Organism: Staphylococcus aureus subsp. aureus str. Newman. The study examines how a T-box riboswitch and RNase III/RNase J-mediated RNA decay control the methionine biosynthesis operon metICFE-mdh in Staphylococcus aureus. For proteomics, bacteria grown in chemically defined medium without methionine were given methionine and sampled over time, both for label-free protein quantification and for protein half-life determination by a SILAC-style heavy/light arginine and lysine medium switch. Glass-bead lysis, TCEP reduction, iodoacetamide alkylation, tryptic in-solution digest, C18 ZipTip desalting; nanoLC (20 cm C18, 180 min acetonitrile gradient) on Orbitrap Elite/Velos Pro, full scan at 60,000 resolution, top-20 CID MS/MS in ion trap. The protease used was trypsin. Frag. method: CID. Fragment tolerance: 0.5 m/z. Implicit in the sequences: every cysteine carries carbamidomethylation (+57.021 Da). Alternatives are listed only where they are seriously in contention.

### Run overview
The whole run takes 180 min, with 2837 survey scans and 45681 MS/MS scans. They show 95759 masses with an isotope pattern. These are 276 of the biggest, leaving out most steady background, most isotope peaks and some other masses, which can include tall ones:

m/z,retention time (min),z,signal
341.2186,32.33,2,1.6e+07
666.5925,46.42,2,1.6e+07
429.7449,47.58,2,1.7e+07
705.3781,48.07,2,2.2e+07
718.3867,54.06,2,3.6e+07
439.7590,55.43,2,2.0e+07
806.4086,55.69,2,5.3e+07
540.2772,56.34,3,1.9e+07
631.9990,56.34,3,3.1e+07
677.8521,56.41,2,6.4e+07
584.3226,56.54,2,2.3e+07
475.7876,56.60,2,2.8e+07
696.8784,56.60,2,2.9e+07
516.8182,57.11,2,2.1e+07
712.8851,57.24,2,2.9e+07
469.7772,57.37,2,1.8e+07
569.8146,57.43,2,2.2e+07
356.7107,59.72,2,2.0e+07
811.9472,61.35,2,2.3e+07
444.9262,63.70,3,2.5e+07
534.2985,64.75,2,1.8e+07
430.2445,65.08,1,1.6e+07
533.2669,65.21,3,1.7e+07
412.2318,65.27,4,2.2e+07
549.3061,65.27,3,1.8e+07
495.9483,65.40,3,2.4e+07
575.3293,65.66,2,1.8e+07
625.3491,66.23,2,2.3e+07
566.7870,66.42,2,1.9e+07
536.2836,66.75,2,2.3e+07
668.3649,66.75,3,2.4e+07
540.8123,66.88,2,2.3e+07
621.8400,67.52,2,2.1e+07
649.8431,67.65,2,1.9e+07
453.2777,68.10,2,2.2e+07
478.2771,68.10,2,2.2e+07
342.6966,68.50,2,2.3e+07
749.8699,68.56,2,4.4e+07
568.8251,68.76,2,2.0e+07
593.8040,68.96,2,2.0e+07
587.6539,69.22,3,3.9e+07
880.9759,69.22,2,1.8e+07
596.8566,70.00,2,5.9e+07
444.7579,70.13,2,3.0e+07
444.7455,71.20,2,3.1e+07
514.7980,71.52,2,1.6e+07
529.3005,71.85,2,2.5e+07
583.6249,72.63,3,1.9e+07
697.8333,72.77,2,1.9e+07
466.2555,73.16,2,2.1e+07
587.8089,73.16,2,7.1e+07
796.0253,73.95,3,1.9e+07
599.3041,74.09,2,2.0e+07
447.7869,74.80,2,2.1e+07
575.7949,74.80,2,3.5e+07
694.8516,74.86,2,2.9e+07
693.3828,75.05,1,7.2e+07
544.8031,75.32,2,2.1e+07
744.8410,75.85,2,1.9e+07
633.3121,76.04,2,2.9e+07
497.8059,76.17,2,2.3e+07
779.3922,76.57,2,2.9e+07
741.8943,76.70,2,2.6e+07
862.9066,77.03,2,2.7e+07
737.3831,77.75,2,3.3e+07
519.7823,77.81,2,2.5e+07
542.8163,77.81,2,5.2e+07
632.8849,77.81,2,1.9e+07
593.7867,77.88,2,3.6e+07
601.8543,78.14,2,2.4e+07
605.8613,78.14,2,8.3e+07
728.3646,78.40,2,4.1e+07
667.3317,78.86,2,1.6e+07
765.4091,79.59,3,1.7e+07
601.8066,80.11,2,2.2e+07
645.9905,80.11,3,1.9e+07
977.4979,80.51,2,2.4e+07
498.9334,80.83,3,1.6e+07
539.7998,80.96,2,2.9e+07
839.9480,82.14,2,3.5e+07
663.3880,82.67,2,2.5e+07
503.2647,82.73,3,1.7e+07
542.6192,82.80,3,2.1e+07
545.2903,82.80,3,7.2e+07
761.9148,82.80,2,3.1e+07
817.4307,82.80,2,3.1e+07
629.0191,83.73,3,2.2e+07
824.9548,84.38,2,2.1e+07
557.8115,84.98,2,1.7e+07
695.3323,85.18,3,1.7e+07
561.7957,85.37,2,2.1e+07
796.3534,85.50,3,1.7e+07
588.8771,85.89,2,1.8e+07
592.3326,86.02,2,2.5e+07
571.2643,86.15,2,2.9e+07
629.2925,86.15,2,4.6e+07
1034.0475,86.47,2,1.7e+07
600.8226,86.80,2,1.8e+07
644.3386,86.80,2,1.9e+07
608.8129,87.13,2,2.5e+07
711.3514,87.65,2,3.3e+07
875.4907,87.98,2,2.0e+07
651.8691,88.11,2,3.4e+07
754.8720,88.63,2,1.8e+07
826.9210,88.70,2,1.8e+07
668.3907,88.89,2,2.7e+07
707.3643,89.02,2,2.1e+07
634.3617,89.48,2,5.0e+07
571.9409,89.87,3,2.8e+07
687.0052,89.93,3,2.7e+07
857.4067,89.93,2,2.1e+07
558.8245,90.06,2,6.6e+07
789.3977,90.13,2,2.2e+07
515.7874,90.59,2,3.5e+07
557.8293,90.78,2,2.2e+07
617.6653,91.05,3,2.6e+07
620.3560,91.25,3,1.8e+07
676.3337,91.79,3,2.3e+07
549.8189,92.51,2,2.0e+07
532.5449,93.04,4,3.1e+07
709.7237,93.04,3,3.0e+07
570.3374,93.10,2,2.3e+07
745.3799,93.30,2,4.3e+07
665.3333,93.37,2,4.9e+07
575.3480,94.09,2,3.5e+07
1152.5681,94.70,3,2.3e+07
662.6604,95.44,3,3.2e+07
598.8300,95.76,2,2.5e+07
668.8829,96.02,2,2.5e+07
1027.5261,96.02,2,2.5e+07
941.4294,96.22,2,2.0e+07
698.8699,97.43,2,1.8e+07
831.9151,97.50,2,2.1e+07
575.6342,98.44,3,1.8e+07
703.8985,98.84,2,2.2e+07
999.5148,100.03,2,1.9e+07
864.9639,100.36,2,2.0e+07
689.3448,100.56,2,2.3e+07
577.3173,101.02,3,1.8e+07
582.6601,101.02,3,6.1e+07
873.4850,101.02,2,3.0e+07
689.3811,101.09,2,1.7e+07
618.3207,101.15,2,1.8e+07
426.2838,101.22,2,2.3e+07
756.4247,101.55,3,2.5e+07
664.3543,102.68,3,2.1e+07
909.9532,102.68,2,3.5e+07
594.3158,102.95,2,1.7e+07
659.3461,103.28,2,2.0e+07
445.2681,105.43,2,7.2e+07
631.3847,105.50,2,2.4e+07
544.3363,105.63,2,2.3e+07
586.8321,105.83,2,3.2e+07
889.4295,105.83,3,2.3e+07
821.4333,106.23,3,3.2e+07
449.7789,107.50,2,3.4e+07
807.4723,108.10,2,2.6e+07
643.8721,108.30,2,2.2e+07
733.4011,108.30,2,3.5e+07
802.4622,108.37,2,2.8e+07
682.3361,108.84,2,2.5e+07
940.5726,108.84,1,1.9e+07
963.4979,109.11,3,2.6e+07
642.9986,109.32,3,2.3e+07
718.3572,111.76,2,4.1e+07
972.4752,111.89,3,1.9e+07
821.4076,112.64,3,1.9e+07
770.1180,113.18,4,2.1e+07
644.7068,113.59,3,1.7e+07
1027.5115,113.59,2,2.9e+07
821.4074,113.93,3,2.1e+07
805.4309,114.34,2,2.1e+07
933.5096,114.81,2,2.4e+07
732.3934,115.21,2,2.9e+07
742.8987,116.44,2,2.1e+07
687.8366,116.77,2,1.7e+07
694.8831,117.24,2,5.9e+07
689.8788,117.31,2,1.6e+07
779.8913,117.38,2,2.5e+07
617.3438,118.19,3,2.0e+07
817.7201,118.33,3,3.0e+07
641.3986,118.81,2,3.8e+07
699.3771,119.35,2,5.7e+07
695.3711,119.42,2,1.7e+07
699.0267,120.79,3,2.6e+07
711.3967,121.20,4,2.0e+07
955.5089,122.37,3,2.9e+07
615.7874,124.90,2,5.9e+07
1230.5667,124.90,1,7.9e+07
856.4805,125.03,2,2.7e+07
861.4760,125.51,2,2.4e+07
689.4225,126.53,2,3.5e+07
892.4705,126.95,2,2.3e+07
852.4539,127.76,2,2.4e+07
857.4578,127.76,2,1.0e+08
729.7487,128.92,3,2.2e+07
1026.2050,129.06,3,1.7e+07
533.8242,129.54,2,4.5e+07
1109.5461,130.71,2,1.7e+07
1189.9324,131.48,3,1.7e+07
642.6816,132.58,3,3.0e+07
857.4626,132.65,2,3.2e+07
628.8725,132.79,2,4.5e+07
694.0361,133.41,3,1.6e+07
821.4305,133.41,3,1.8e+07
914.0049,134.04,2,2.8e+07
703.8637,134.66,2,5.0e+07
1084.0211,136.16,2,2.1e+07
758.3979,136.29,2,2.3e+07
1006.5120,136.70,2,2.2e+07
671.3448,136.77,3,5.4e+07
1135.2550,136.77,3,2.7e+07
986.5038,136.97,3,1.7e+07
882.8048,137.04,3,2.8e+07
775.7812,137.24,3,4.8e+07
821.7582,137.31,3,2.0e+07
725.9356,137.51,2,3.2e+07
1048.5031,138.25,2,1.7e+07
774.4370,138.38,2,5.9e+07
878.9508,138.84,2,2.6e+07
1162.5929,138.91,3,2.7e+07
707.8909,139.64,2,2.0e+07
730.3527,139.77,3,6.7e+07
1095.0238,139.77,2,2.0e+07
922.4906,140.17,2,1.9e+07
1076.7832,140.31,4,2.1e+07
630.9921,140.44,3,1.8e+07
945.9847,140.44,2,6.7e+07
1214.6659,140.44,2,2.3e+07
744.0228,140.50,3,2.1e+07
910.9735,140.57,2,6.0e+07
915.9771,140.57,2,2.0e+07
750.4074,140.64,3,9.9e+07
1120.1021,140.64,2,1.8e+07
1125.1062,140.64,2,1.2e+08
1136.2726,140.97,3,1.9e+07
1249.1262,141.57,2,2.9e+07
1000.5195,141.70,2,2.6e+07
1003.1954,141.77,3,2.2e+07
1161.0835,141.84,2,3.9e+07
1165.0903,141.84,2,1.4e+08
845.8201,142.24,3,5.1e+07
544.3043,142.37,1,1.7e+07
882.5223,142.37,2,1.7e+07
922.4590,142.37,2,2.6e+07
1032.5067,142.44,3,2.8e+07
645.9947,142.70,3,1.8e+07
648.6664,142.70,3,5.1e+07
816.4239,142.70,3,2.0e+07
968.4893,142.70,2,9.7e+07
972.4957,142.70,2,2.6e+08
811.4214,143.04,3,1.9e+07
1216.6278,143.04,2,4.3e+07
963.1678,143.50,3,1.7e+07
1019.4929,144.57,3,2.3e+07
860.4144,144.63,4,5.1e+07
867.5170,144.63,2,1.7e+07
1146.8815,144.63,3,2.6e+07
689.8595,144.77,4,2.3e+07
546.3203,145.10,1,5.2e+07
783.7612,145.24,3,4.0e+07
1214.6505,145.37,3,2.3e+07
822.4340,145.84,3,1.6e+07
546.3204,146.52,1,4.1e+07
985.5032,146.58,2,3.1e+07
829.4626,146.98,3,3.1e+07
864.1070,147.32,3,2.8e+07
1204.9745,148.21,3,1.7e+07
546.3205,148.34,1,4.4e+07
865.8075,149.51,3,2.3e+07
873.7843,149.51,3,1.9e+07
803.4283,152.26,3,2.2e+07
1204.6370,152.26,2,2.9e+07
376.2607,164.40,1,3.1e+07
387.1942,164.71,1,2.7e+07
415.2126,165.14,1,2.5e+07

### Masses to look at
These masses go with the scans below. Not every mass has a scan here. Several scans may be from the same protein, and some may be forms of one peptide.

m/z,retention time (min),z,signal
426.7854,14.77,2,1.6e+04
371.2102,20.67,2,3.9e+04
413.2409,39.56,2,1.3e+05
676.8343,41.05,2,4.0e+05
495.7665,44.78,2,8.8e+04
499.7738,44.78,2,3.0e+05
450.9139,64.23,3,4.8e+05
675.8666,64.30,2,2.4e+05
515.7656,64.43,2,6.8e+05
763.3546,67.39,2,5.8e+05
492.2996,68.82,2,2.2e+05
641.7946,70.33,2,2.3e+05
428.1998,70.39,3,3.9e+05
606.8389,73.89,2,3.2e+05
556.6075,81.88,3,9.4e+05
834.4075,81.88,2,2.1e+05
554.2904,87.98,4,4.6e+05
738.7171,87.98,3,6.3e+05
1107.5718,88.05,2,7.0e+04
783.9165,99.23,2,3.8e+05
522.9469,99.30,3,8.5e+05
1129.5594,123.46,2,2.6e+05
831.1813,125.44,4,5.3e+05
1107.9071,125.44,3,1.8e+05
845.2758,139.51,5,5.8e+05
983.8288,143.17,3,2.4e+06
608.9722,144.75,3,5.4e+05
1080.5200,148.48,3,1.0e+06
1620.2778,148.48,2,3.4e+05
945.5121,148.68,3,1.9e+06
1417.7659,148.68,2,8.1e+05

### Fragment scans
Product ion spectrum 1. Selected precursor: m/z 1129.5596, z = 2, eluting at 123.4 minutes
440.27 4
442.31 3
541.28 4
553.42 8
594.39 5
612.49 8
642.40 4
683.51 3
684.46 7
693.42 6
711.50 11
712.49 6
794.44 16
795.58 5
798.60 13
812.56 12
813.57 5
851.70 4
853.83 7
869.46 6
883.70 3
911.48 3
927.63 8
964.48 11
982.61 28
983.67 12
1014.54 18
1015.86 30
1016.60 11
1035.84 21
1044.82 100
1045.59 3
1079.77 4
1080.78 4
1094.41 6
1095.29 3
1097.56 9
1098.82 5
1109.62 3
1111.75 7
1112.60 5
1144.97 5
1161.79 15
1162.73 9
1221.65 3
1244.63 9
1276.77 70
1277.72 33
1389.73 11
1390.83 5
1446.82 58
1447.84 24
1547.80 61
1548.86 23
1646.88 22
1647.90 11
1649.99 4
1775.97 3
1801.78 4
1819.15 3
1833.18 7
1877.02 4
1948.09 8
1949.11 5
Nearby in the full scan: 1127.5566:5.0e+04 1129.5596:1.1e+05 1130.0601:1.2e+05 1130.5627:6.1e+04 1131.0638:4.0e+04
First choice: AVGPTGEVTGIDFSENMLEVGK(+8.01) [very high, 99%]
Ion assignments: 1044.82 (y20(2+)); 1276.77 (y11); 1547.80 (y14); 1446.82 (y13); 1277.72 (y11+i); 1015.86 (y19(2+)); 982.61 (b11); 1447.84 (y13+i); 1548.86 (y14+i); 1646.88 (y15); 1035.84 (y20-18(2+)); 1014.54 (y9); 794.44 (b9-18); 1161.79 (y10); 798.60 (y7); 812.56 (b9); 983.67 (b11+i); 711.50 (b8); 1389.73 (y12); 1647.90 (y15+i); 964.48 (b11-18); 1097.56 (b12); 1244.63 (b13); 1162.73 (y10+i); 1948.09 (b19); 927.63 (y8); 612.49 (b7); 553.42 (y5); 684.46 (y6); 693.42 (b8-18); 869.46 (b10); 712.49 (b8+i); 594.39 (b7-18); 1390.83 (y12+i); 813.57 (b9+i); 795.58 (b9-18+i); 1949.11 (b19+i); 1079.77 (b12-18); 440.27 (y4); 683.51 (a8); 1775.97 (y16)

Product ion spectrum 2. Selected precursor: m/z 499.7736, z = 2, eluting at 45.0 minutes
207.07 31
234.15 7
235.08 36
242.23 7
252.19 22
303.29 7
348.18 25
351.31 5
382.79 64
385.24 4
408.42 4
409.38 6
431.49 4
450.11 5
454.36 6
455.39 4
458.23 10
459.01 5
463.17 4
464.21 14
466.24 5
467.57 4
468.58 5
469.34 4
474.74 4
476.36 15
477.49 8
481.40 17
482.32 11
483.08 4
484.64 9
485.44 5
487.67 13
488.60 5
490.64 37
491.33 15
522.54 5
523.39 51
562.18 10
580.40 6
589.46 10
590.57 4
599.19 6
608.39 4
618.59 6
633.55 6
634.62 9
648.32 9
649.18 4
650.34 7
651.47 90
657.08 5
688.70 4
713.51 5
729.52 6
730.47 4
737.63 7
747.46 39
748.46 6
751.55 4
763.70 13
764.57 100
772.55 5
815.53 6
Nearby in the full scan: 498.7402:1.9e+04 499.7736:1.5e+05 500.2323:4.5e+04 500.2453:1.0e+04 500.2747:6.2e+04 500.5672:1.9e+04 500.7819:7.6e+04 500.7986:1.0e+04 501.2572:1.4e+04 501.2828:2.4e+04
First choice: AYIQGDVPK(+8.01) [very high, 99%]
Ion assignments: 764.57 (y7); 651.47 (y6); 382.79 (y7(2+)); 523.39 (y5); 747.46 (b7); 490.64 (prec-18(2+)); 235.08 (b2); 207.07 (a2); 348.18 (b3); 252.19 (y2); 476.36 (b4); 464.21 (y8(2+)); 458.23 (b4-18); 648.32 (b6); 748.46 (b7+i); 729.52 (b7-18); 351.31 (y3); 649.18 (b6+i)

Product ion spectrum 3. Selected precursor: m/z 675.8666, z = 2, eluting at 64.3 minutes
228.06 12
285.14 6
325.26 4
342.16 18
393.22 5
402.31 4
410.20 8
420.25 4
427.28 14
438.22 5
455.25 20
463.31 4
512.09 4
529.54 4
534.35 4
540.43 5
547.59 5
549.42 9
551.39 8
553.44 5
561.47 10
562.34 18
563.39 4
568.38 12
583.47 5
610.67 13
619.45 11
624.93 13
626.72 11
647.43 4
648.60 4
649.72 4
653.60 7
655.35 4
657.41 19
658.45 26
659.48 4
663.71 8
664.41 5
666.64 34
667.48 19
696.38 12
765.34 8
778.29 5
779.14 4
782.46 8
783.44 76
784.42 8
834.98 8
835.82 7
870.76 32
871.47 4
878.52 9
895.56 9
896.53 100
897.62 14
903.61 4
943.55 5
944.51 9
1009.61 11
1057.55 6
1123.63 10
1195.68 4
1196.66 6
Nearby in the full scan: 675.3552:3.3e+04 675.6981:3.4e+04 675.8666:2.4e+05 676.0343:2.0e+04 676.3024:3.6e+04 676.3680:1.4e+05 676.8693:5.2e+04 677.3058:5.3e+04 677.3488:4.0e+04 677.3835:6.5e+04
First choice: LNNIISFEQHK(+8.01) [very high, 99%]
Ion assignments: 896.53 (y7); 783.44 (y6); 666.64 (prec-18(2+)); 455.25 (b4); 342.16 (b3); 562.34 (y9(2+)); 427.28 (a4); 897.62 (y7+i); 568.38 (b5); 228.06 (b2); 696.38 (y5); 1009.61 (y8); 619.45 (y10(2+)); 1123.63 (y9); 878.52 (y7-18); 549.42 (y4); 551.39 (b5-17); 765.34 (y6-18); 1196.66 (b10); 540.43 (a5); 438.22 (b4-17); 420.25 (y3); 325.26 (b3-17); 903.61 (a8); 655.35 (b6); 402.31 (y3-18)

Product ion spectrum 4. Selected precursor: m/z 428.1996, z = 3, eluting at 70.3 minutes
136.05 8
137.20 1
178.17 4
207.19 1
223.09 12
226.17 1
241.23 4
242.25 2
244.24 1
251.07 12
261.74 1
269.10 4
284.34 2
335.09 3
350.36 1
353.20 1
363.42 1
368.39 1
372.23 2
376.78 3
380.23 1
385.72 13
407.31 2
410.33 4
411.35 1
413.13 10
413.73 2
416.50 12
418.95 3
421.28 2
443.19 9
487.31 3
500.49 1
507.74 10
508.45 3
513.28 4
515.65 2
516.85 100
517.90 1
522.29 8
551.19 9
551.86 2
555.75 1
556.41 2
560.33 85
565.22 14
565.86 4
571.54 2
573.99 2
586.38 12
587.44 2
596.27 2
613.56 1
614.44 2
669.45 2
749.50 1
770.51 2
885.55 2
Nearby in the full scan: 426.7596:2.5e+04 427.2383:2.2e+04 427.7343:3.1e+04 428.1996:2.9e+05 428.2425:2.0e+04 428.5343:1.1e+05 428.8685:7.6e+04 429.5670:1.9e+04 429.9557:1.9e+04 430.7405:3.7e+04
First choice: YSFDTFTHEK(+8.01) [very high, 99%]
Ion assignments: 516.85 (y8(2+)); 560.33 (y9(2+)); 565.22 (b9(2+)); 385.72 (y6(2+)); 223.09 (a2); 251.07 (b2); 507.74 (y8-18(2+)); 551.19 (y9-18(2+)); 443.19 (y7(2+)); 136.05 (imm(Y)); 522.29 (y4); 513.28 (b4); 376.78 (y6-18(2+)); 335.09 (y5(2+)); 770.51 (y6); 614.44 (b5); 669.45 (y5); 885.55 (y7)

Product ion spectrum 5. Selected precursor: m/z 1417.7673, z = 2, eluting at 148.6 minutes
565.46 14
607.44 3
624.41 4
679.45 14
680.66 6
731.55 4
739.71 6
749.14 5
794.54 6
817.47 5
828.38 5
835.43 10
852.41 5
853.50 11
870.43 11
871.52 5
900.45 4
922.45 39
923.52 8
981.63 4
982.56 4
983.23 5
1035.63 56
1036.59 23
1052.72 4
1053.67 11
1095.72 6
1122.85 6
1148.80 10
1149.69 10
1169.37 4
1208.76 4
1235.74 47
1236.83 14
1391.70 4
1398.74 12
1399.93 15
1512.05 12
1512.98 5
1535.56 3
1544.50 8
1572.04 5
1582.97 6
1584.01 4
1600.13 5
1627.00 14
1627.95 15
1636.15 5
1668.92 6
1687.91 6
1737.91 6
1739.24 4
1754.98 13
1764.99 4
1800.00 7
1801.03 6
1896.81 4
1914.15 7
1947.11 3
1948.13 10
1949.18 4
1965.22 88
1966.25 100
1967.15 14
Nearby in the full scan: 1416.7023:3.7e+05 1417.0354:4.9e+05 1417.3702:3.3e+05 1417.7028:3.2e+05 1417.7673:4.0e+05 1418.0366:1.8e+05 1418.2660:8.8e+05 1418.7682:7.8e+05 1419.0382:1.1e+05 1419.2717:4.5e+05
First choice: LNVDIDSLPLQDLYSIIQDNPGLLR(+10.01) [very high, 99%]
Ion assignments: 1966.25 (y17+i); 1965.22 (y17); 1035.63 (y9); 1235.74 (y11); 922.45 (y8); 1036.59 (y9+i); 1627.95 (y14+i); 1627.00 (y14); 1236.83 (y11+i); 565.46 (y5); 679.45 (y6); 1754.98 (y15); 1512.05 (y13); 1398.74 (y12); 870.43 (b8); 853.50 (b8-17); 1148.80 (y10); 1948.13 (y17-17); 923.52 (y8+i); 1800.00 (b16); 1668.92 (b15-18); 1801.03 (b16+i); 1737.91 (y15-17); 794.54 (y7); 1582.97 (b14-17); 871.52 (b8+i); 983.23 (y17(2+)); 1512.98 (y13+i); 852.41 (b8-18); 1208.76 (b11); 1949.18 (y17-17+i); 1052.72 (a10); 1584.01 (b14-17+i); 1947.11 (y17-18)

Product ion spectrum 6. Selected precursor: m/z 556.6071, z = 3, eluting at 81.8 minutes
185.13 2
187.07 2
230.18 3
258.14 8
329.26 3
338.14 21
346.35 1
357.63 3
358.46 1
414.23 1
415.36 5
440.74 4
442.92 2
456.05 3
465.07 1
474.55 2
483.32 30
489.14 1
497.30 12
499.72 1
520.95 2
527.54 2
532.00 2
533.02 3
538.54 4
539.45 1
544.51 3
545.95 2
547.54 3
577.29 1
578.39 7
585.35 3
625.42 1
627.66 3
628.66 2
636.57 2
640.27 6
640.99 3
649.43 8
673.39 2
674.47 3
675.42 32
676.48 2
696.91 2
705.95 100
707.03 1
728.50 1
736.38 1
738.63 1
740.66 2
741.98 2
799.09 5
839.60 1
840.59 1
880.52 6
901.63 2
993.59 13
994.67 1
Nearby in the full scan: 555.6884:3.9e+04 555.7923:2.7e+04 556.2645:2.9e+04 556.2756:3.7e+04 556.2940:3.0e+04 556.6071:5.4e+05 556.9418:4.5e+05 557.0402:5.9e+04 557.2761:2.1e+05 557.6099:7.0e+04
First choice: AWLQEHDIPYTER(+10.01) [very high, 99%]
Ion assignments: 705.95 (y11(2+)); 675.42 (y5); 338.14 (y5(2+)); 993.59 (b8); 497.30 (b8(2+)); 649.43 (y10(2+)); 258.14 (b2); 578.39 (y4); 880.52 (b7); 799.09 (y12(2+)); 415.36 (y3); 440.74 (b7(2+)); 230.18 (a2); 585.35 (y9(2+)); 627.66 (b10(2+)); 545.95 (b9(2+)); 676.48 (y5+i); 994.67 (b8+i)

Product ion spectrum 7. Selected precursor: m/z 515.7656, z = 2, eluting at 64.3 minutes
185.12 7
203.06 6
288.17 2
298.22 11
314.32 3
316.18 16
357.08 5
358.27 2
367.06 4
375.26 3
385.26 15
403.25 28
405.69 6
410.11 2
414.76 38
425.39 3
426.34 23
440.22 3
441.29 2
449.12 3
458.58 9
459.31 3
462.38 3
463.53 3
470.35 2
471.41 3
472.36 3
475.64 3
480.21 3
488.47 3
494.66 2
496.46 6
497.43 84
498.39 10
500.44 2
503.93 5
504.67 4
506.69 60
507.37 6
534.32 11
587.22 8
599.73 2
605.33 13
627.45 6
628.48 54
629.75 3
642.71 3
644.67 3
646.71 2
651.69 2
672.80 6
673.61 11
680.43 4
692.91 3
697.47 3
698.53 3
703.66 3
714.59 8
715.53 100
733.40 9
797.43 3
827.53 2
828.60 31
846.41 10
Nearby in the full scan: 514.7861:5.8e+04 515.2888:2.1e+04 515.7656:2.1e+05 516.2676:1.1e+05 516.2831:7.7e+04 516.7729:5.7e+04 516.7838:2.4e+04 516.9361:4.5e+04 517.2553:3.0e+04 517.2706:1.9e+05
First choice: SDLSMAQLR(+10.01) [very high, 99%]
Ion assignments: 715.53 (y6); 497.43 (y4); 506.69 (prec-18(2+)); 628.48 (y5); 414.76 (y7(2+)); 828.60 (y7); 403.25 (b4); 426.34 (y3); 316.18 (b3); 385.26 (b4-18); 605.33 (b6); 534.32 (b5); 298.22 (y2 or b3-18); 846.41 (b8); 498.39 (y4+i); 733.40 (b7); 587.22 (b6-18); 203.06 (b2); 697.47 (y6-18); 375.26 (a4); 288.17 (a3)

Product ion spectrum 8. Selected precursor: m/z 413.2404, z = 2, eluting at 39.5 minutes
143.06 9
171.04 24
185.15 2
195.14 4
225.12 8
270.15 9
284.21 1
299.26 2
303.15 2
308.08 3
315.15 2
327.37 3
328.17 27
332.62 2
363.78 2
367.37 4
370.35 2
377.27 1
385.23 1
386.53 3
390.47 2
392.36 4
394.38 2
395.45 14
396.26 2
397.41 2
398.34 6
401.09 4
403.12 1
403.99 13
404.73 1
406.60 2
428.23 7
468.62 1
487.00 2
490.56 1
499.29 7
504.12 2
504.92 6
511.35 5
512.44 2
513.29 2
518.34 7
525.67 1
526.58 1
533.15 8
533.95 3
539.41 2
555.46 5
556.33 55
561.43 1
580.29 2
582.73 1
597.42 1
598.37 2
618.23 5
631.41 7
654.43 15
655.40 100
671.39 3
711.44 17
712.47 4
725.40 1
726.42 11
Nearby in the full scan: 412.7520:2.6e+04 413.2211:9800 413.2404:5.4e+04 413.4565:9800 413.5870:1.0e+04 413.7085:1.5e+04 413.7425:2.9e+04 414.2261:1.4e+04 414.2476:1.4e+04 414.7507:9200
First choice: VAVGALCK(+8.01) [very high, 99%]
Ion assignments: 655.40 (y6); 556.33 (y5); 328.17 (y6(2+)); 171.04 (b2); 726.42 (y7); 270.15 (b3); 143.06 (a2); 428.23 (y3); 499.29 (y4); 398.34 (b5); 511.35 (b6); 671.39 (b7); 315.15 (y2); 512.44 (b6+i)

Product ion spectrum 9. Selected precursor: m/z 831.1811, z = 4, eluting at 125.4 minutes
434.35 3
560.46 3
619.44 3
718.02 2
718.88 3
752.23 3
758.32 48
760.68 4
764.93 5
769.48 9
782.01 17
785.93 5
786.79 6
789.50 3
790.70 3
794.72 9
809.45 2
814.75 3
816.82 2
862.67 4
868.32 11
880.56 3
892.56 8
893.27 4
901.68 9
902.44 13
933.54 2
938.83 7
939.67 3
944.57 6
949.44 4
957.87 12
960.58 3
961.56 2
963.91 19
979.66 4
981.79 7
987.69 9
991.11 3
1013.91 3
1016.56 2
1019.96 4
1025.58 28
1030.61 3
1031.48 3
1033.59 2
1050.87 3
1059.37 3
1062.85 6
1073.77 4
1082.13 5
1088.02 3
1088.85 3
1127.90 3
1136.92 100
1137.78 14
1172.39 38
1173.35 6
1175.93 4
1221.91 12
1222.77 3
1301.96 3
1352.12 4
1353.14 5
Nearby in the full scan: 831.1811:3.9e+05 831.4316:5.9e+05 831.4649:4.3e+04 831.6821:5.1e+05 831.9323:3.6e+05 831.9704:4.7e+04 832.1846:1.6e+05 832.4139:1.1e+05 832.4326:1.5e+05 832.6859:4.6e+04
First choice: FTNAGQTCVAPDYILVHESVK(+8.01)DDLITALSK(+8.01) [very high, 99%]
Ion assignments: 1136.92 (y20(2+)); 758.32 (y20(3+)); 1172.39 (y21(2+)); 1025.58 (y28(3+)); 963.91 (y26(3+)); 782.01 (y21(3+)); 957.87 (y26-18(3+) or y26-17(3+)); 1221.91 (y22(2+)); 868.32 (y23(3+) or y8); 892.56 (y16(2+)); 434.35 (b4); 1030.61 (y18(2+)); 619.44 (b6)

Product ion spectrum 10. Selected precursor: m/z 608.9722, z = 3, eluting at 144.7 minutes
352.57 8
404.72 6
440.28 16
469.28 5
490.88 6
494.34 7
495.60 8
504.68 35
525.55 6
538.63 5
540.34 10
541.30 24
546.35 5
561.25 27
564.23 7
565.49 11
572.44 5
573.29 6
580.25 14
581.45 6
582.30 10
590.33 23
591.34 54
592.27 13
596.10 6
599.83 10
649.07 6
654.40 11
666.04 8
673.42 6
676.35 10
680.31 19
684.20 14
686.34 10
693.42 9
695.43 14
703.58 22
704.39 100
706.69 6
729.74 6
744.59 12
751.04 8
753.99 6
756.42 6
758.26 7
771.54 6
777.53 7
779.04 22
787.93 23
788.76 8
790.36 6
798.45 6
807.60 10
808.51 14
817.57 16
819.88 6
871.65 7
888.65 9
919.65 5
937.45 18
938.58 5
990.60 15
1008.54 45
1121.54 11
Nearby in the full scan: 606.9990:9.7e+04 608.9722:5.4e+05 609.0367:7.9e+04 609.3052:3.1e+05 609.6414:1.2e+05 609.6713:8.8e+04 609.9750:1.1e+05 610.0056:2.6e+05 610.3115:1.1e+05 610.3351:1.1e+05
First choice: SYESDILEALYTDLGK(+8.01) [very high, 99%]
Ion assignments: 704.39 (y6); 1008.54 (b9); 504.68 (b9(2+)); 561.25 (b10(2+)); 541.30 (y5); 787.93 (y14(2+)); 779.04 (y14-18(2+)); 680.31 (y12(2+)); 937.45 (b8); 440.28 (y4); 817.57 (y7); 808.51 (b7); 695.43 (b6); 1121.54 (b10); 807.60 (b14(2+)); 686.34 (y6-18); 582.30 (b5); 693.42 (b12(2+)); 888.65 (y8); 751.04 (b13(2+)); 564.23 (b5-18); 790.36 (b7-18); 798.45 (b14-18(2+)); 469.28 (b8(2+)); 938.58 (b8+i)

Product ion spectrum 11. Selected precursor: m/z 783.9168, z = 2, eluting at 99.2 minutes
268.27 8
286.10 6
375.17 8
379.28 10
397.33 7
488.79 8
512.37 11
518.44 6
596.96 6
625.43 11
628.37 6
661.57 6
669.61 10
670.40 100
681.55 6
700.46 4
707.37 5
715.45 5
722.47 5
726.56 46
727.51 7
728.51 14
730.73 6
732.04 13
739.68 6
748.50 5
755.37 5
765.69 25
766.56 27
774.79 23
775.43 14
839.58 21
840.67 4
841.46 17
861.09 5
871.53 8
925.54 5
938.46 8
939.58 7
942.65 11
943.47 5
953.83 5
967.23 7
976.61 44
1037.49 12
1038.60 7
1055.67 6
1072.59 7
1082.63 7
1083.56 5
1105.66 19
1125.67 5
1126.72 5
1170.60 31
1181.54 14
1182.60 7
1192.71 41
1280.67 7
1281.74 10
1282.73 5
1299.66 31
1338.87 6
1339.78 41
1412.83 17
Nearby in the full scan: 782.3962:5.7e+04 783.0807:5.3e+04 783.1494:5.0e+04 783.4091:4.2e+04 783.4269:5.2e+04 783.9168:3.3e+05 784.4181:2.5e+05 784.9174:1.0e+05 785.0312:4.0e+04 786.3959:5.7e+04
First choice: NIFSEHLTIDEIK(+8.01) [very high, 99%]
Ion assignments: 670.40 (y11(2+)); 726.56 (y6); 976.61 (y8); 1192.71 (y10); 1339.78 (y11); 1299.66 (b11); 1170.60 (b10); 774.79 (prec-18(2+)); 839.58 (y7); 1105.66 (y9); 1412.83 (b12); 841.46 (b7); 728.51 (b6); 942.65 (b8); 625.43 (y5); 512.37 (y4); 379.28 (y3-18); 1281.74 (b11-18); 268.27 (y2); 375.17 (b3); 488.79 (y8(2+)); 397.33 (y3); 727.51 (y6+i); 596.96 (y10(2+)); 1055.67 (b9); 943.47 (b8+i); 925.54 (b8-17); 840.67 (y7+i); 700.46 (a6)

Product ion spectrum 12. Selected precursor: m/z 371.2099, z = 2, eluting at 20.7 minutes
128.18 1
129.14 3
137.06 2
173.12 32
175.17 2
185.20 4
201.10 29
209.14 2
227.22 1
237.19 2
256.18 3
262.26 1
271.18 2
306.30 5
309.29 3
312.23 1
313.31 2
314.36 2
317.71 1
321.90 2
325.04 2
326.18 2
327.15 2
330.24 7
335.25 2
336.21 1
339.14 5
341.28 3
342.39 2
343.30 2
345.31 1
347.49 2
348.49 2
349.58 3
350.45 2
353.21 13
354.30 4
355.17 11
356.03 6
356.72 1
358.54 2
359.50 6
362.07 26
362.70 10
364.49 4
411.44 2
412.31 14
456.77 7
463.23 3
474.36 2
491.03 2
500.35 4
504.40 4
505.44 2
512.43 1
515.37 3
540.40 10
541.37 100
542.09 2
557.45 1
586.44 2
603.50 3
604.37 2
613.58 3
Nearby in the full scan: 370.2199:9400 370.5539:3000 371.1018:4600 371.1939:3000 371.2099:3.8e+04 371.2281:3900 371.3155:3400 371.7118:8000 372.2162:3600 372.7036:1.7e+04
First choice: TVEGVAR(+10.01) [very high, 98%]
Ion assignments: 541.37 (y5); 173.12 (a2); 201.10 (b2); 362.07 (prec-18(2+)); 412.31 (y4); 355.17 (y3); 330.24 (b3); 185.20 (y1); 256.18 (y2); 271.18 (y5(2+))

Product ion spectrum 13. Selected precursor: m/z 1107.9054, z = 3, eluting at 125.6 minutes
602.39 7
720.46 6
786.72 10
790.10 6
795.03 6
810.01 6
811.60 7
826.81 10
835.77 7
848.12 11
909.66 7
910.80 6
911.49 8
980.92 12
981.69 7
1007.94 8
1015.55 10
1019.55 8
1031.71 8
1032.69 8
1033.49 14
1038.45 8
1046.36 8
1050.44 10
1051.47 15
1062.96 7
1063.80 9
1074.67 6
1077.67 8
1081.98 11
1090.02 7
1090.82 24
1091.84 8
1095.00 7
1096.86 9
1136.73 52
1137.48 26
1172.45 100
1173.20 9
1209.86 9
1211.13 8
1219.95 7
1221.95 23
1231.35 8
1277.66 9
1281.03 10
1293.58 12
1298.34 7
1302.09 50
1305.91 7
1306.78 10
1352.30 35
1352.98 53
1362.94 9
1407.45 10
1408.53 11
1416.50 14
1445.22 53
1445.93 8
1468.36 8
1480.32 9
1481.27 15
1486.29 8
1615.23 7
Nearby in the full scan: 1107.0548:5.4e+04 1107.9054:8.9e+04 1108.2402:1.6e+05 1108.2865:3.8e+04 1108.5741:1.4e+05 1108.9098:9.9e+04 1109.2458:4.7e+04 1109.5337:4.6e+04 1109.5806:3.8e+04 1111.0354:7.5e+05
Same neutral mass as scan 9, in a different charge state and at about the same time. Recurring here: that scan's y20(2+), y21(2+) and y22(2+).
First choice: FTNAGQTCVAPDYILVHESVK(+8.01)DDLITALSK(+8.01) [high, 90%]
Ion assignments: 1172.45 (y21(2+)); 1445.22 (y26(2+)); 1136.73 (y20(2+)); 1302.09 (y23(2+)); 1352.30 (y24(2+)); 1221.95 (y22(2+)); 1416.50 (y25(2+)); 1033.49 (b10-17); 1408.53 (b13-17); 1407.45 (y25-18(2+) or b13-18); 786.72 (y14(2+)); 1050.44 (b10); 826.81 (b15(2+) or y15-18(2+)); 1480.32 (y27(2+)); 1305.91 (y12); 602.39 (b6-17); 720.46 (b7)

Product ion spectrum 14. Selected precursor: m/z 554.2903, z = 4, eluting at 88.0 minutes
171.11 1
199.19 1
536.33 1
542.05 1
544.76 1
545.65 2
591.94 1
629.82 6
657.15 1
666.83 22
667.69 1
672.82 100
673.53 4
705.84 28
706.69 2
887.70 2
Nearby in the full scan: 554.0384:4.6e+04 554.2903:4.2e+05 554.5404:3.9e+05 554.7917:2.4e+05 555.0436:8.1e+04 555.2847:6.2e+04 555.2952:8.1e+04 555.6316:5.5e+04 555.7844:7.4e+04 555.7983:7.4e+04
First choice: VVEIGGIK(+8.01)DK(+8.01)DFYDSETFK(+8.01) [low, 60%]
Ion assignments: 672.82 (y17(3+)); 705.84 (y11(2+) or y18(3+)); 666.83 (y17-18(3+)); 629.82 (y16(3+)); 199.19 (b2)

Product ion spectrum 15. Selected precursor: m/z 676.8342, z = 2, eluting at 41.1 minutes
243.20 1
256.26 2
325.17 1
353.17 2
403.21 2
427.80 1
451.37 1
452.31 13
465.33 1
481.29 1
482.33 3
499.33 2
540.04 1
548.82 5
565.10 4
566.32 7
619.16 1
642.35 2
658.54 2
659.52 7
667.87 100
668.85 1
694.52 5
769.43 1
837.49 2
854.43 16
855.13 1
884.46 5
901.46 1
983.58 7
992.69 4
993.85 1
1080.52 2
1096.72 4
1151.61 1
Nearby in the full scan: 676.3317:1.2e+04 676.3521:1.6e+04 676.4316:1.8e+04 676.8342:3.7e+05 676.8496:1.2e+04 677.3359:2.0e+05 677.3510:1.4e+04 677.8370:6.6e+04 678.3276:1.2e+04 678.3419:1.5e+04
First choice: QQLECQNPVAR(+10.01) [very high, 99%]
Ion assignments: 667.87 (prec-18(2+)); 854.43 (y7); 452.31 (y4); 659.52 (b5); 983.58 (y8); 566.32 (y5); 884.46 (b7-17); 548.82 (y9(2+)); 694.52 (y6); 1096.72 (y9); 482.33 (b4-17); 353.17 (b3-17); 642.35 (b5-17); 256.26 (y2); 901.46 (b7)

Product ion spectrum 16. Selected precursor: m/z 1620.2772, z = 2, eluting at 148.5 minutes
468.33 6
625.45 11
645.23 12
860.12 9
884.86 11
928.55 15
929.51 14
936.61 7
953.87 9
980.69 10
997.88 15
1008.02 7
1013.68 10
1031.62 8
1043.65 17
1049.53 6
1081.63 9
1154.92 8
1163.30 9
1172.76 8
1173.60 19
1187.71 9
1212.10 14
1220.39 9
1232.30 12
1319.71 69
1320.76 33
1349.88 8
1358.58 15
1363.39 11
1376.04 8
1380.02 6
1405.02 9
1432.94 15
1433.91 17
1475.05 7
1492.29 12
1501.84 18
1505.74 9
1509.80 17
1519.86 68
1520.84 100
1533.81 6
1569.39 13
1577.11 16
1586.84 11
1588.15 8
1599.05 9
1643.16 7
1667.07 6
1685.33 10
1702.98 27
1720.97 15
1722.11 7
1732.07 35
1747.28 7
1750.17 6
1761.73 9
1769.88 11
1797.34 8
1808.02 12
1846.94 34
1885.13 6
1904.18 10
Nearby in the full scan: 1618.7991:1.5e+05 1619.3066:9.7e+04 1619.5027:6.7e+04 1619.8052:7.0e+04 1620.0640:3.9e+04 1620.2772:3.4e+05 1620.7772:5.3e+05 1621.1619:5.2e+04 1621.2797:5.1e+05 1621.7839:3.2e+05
First choice: GGTTQAGLDTLSQYDLVSIFEDCLNAAVDR(+10.01) [high, 90%]
Ion assignments: 1319.71 (y11); 1519.86 (y13); 1732.07 (y15); 1846.94 (y16); 1320.76 (y11+i); 1702.98 (b17-18); 1501.84 (y13-18); 1043.65 (y9); 1432.94 (y12); 928.55 (y8); 1720.97 (b17); 1808.02 (b18); 1220.39 (y21(2+)); 1172.76 (y10); 1722.11 (b17+i)

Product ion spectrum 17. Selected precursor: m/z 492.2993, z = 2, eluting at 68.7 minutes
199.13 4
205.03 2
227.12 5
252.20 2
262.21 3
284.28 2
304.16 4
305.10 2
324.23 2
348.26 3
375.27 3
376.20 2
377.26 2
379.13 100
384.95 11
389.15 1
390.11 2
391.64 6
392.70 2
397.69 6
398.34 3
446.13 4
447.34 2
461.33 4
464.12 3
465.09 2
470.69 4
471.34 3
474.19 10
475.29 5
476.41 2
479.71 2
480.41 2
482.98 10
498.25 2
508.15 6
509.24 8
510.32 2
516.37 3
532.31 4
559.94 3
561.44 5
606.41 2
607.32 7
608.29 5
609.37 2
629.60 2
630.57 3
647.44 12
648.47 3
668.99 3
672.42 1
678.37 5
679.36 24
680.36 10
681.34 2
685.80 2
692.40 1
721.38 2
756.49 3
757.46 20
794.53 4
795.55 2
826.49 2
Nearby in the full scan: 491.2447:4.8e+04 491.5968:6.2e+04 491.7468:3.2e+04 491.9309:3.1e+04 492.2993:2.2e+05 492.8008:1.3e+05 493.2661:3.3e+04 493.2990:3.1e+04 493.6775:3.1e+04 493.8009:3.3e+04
First choice: LLPVGGYVR(+10.01) [very high, 99%]
Ion assignments: 379.13 (y7(2+)); 757.46 (y7); 482.98 (prec-18(2+)); 561.44 (y5); 227.12 (b2); 199.13 (a2)

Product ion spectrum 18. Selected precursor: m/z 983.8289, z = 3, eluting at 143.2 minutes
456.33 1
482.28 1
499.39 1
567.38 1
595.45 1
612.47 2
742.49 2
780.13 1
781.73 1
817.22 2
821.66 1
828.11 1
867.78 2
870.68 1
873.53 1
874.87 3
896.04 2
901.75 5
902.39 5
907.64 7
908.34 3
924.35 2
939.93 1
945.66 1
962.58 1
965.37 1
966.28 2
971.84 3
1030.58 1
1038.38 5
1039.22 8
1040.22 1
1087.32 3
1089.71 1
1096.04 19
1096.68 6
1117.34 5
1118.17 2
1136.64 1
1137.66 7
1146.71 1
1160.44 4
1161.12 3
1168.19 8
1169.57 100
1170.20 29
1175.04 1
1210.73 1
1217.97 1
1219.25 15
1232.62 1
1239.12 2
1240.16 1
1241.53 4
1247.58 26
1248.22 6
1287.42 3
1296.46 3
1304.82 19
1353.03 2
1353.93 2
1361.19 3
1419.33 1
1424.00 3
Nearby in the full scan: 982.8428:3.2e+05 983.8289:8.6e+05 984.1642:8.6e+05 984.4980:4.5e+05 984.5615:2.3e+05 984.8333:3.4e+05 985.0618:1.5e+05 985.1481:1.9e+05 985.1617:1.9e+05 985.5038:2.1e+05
First choice: IDLNGVFNDNVDATTSK(+8.01)PFFLEFMAK(+8.01) [very high, 99%]
Ion assignments: 1169.57 (y20(2+)); 1247.58 (y22(2+)); 1304.82 (y23(2+)); 1096.04 (y19(2+)); 1219.25 (y21(2+)); 1039.22 (y18(2+)); 1137.66 (y9); 874.87 (y15(2+)); 1361.19 (y24(2+)); 612.47 (b6)

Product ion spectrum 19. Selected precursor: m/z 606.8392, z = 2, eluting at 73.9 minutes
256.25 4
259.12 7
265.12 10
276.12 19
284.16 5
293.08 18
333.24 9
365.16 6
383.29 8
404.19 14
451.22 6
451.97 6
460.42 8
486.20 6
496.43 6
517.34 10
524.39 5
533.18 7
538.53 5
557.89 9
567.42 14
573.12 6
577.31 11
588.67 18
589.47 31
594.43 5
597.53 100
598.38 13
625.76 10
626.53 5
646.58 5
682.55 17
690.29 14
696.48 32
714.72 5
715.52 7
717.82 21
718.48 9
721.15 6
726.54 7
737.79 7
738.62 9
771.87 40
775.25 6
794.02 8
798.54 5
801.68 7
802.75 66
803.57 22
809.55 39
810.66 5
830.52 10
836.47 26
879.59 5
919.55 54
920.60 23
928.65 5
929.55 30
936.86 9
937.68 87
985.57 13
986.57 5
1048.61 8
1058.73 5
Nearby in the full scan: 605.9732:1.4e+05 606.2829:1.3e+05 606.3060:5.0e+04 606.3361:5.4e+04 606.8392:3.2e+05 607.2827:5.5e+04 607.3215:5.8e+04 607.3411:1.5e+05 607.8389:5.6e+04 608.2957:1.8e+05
First choice: FQQIEAIEVK(+8.01) [very high, 98%]
Ion assignments: 597.53 (prec-18(2+)); 937.68 (y8); 809.55 (y7); 696.48 (y6); 276.12 (b2); 404.19 (b3); 567.42 (y5); 830.52 (b7); 517.34 (b4); 1048.61 (y9-17); 383.29 (y3); 259.12 (b2-17); 496.43 (y4); 1058.73 (b9); 810.66 (y7+i)

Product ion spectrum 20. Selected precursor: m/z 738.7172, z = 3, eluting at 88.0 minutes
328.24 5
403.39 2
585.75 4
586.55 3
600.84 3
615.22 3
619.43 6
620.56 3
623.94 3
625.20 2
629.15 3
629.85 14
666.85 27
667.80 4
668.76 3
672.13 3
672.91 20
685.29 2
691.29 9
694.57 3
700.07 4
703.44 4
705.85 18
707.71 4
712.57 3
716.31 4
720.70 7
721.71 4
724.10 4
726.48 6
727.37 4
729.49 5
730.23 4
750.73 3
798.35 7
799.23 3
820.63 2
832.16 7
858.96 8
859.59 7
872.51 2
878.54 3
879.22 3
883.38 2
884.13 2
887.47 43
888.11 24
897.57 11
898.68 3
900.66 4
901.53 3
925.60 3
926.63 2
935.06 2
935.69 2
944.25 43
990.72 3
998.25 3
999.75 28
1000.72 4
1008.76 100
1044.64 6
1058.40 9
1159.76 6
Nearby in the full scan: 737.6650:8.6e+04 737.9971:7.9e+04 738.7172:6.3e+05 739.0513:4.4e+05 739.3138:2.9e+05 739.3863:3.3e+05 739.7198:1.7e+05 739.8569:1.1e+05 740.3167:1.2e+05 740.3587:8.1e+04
First choice: VVEIGGIK(+8.01)DK(+8.01)DFYDSETFK(+8.01) [very high, 99%]
Ion assignments: 1008.76 (y17(2+)); 887.47 (y15(2+)); 944.25 (y16(2+)); 999.75 (y17-18(2+)); 666.85 (y17-18(3+)); 672.91 (y17(3+)); 705.85 (y11(2+) or y18(3+)); 629.85 (y16(3+)); 897.57 (y7); 1058.40 (y18(2+)); 1044.64 (y8); 619.43 (y5); 1159.76 (y9); 328.24 (b3); 898.68 (y7+i); 620.56 (y5+i); 403.39 (y3)

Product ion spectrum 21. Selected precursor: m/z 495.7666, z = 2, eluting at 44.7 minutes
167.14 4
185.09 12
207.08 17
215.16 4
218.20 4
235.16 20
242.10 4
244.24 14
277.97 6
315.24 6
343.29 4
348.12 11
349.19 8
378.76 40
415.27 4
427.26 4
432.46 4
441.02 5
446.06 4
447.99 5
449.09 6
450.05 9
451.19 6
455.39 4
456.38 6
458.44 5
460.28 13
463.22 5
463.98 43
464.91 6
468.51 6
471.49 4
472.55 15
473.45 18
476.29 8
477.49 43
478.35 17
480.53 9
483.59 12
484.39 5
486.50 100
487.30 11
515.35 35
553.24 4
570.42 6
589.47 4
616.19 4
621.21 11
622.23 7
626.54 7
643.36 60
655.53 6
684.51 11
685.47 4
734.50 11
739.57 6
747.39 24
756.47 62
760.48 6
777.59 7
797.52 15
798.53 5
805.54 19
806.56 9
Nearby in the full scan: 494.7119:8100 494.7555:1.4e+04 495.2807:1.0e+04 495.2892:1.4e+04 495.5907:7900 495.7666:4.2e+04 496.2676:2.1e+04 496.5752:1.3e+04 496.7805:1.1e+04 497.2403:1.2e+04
Relative to scan 2, the neutral mass is about 8.01 Da lighter. Recurring here: that scan's b2, b3, b4 and b7. Shifted by that mass: scan 2's y2 to 244.24, y3 to 343.29, y5 to 515.35, y6 to 643.36, y7 to 756.47.
First choice: AYIQGDVPK [very high, 99%]
Ion assignments: 486.50 (prec-18(2+)); 756.47 (y7); 643.36 (y6); 378.76 (y7(2+)); 515.35 (y5); 747.39 (b7); 235.16 (b2); 207.08 (a2); 244.24 (y2); 460.28 (y8(2+)); 348.12 (b3); 476.29 (b4); 343.29 (y3)

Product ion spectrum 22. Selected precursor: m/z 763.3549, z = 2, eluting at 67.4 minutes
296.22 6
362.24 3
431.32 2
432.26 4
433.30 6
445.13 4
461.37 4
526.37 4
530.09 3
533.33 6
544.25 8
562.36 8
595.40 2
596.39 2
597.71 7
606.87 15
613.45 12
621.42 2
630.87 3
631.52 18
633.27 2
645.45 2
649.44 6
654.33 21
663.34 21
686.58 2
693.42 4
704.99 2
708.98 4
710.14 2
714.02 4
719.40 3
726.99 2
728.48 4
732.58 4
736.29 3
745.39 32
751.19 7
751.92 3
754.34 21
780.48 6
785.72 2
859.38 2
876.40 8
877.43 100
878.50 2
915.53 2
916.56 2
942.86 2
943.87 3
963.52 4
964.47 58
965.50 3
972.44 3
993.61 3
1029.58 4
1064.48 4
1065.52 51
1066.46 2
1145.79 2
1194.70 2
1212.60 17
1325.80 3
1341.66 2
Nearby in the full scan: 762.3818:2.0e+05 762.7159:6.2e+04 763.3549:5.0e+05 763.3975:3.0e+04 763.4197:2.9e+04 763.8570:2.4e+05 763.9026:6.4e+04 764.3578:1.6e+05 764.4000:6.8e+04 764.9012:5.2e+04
First choice: VTLFTSPSCTSCR(+10.01) [very high, 99%]
Ion assignments: 877.43 (y7); 964.47 (y8); 1065.52 (y9); 754.34 (prec-18(2+)); 663.34 (y11(2+)); 654.33 (y11-18(2+)); 631.52 (b6-18); 1212.60 (y10); 606.87 (y10(2+)); 544.25 (b5-18); 562.36 (b5); 296.22 (b3-18); 649.44 (b6); 433.30 (a4); 533.33 (y4); 780.48 (y6); 461.37 (b4); 432.26 (y3); 714.02 (y12(2+)); 728.48 (b7-18); 693.42 (y5); 1325.80 (y11); 993.61 (b9); 965.50 (y8+i); 859.38 (y7-18); 621.42 (a6); 1341.66 (b12); 878.50 (y7+i); 1066.46 (y9+i)

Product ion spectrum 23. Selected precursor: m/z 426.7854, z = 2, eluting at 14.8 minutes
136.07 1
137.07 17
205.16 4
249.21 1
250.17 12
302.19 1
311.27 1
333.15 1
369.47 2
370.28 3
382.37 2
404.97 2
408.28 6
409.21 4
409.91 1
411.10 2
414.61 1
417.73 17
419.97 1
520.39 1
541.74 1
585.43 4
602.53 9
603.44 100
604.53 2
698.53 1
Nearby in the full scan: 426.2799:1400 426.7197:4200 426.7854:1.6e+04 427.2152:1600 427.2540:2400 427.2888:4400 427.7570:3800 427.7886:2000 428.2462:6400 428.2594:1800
First choice: IK(+8.01)PHITK(+8.01) [very high, 98%]
Ion assignments: 603.44 (y5); 137.07 (y1-18); 417.73 (prec-18(2+)); 250.17 (b2); 585.43 (y5-18); 370.28 (y6(2+)); 604.53 (y5+i)

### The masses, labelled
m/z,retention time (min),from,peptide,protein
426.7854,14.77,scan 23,IK(+8.01)PHITK(+8.01),proC
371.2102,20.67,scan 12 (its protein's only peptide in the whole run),TVEGVAR(+10.01),atpE (rests on one peptide)
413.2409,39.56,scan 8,VAVGALCK(+8.01),aroC
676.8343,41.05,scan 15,QQLECQNPVAR(+10.01),proC
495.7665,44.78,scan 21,AYIQGDVPK,Haloacid dehalogenase-like hydrolase (A0A0H3K7X2)
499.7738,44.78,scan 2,AYIQGDVPK(+8.01),Haloacid dehalogenase-like hydrolase (A0A0H3K7X2)
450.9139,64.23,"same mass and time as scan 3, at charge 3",LNNIISFEQHK(+8.01),menG
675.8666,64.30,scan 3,LNNIISFEQHK(+8.01),menG
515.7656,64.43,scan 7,SDLSMAQLR(+10.01),proC
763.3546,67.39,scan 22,VTLFTSPSCTSCR(+10.01),spx
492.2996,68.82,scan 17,LLPVGGYVR(+10.01),SAV1262
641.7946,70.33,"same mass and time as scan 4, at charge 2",YSFDTFTHEK(+8.01),Aldehyde dehydrogenase (A0A0H3KDU5)
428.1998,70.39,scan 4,YSFDTFTHEK(+8.01),Aldehyde dehydrogenase (A0A0H3KDU5)
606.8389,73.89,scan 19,FQQIEAIEVK(+8.01),SAV1262
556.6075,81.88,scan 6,AWLQEHDIPYTER(+10.01),spx
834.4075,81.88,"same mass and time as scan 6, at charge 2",AWLQEHDIPYTER(+10.01),spx
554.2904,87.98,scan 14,VVEIGGIK(+8.01)DK(+8.01)DFYDSETFK(+8.01) (uncertain),"aroC, if the peptide is right"
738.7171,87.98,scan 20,VVEIGGIK(+8.01)DK(+8.01)DFYDSETFK(+8.01),aroC
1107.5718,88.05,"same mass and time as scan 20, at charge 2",VVEIGGIK(+8.01)DK(+8.01)DFYDSETFK(+8.01),aroC
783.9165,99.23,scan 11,NIFSEHLTIDEIK(+8.01),spx
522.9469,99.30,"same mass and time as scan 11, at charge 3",NIFSEHLTIDEIK(+8.01),spx
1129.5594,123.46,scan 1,AVGPTGEVTGIDFSENMLEVGK(+8.01),menG
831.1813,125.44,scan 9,FTNAGQTCVAPDYILVHESVK(+8.01)DDLITALSK(+8.01),Aldehyde dehydrogenase (A0A0H3KDU5)
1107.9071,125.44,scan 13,FTNAGQTCVAPDYILVHESVK(+8.01)DDLITALSK(+8.01),Aldehyde dehydrogenase (A0A0H3KDU5)
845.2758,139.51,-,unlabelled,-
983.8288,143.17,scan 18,IDLNGVFNDNVDATTSK(+8.01)PFFLEFMAK(+8.01),Haloacid dehalogenase-like hydrolase (A0A0H3K7X2)
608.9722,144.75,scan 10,SYESDILEALYTDLGK(+8.01),Aldehyde dehydrogenase (A0A0H3KDU5)
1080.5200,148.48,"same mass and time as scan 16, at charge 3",GGTTQAGLDTLSQYDLVSIFEDCLNAAVDR(+10.01),proC
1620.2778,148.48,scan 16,GGTTQAGLDTLSQYDLVSIFEDCLNAAVDR(+10.01),proC
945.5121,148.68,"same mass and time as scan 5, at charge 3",LNVDIDSLPLQDLYSIIQDNPGLLR(+10.01),spx
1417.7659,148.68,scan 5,LNVDIDSLPLQDLYSIIQDNPGLLR(+10.01),spx

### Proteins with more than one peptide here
- Scans 1 and 3: 2 peptides of Demethylmenaquinone methyltransferase (menG, A6QH20). These scans cover residues 25-35 and 70-91 of its 241 residues.
- Scans 2, 18 and 21: 2 peptides of Haloacid dehalogenase-like hydrolase (NWMN_1243, A0A0H3K7X2). These scans cover residues 144-152 and 167-192 of its 267 residues.
- Scans 4, 9, 10 and 13: 3 peptides of Aldehyde dehydrogenase (NWMN_1858, A0A0H3KDU5). These scans cover residues 39-54, 237-266 and 419-428 of its 459 residues.
- Scans 5, 6, 11 and 22: 4 peptides of Global transcriptional regulator Spx (spx, P60378). These scans cover residues 2-14, 18-43 and 67-91 of its 131 residues.
- Scans 7, 15, 16 and 23: 4 peptides of Pyrroline-5-carboxylate reductase (proC, Q99TZ0). These scans cover residues 82-88, 106-116, 217-225 and 232-261 of its 271 residues.
- Scans 8 and 20: 2 peptides of Chorismate synthase (aroC, A6QH17). These scans cover residues 142-149 and 163-181 of its 388 residues. Scan 14 may belong here too.
- Scans 17 and 19: 2 peptides of Putative zinc metalloprotease SAV1262 (SAV1262, P63332). These scans cover residues 61-69 and 107-116 of its 428 residues.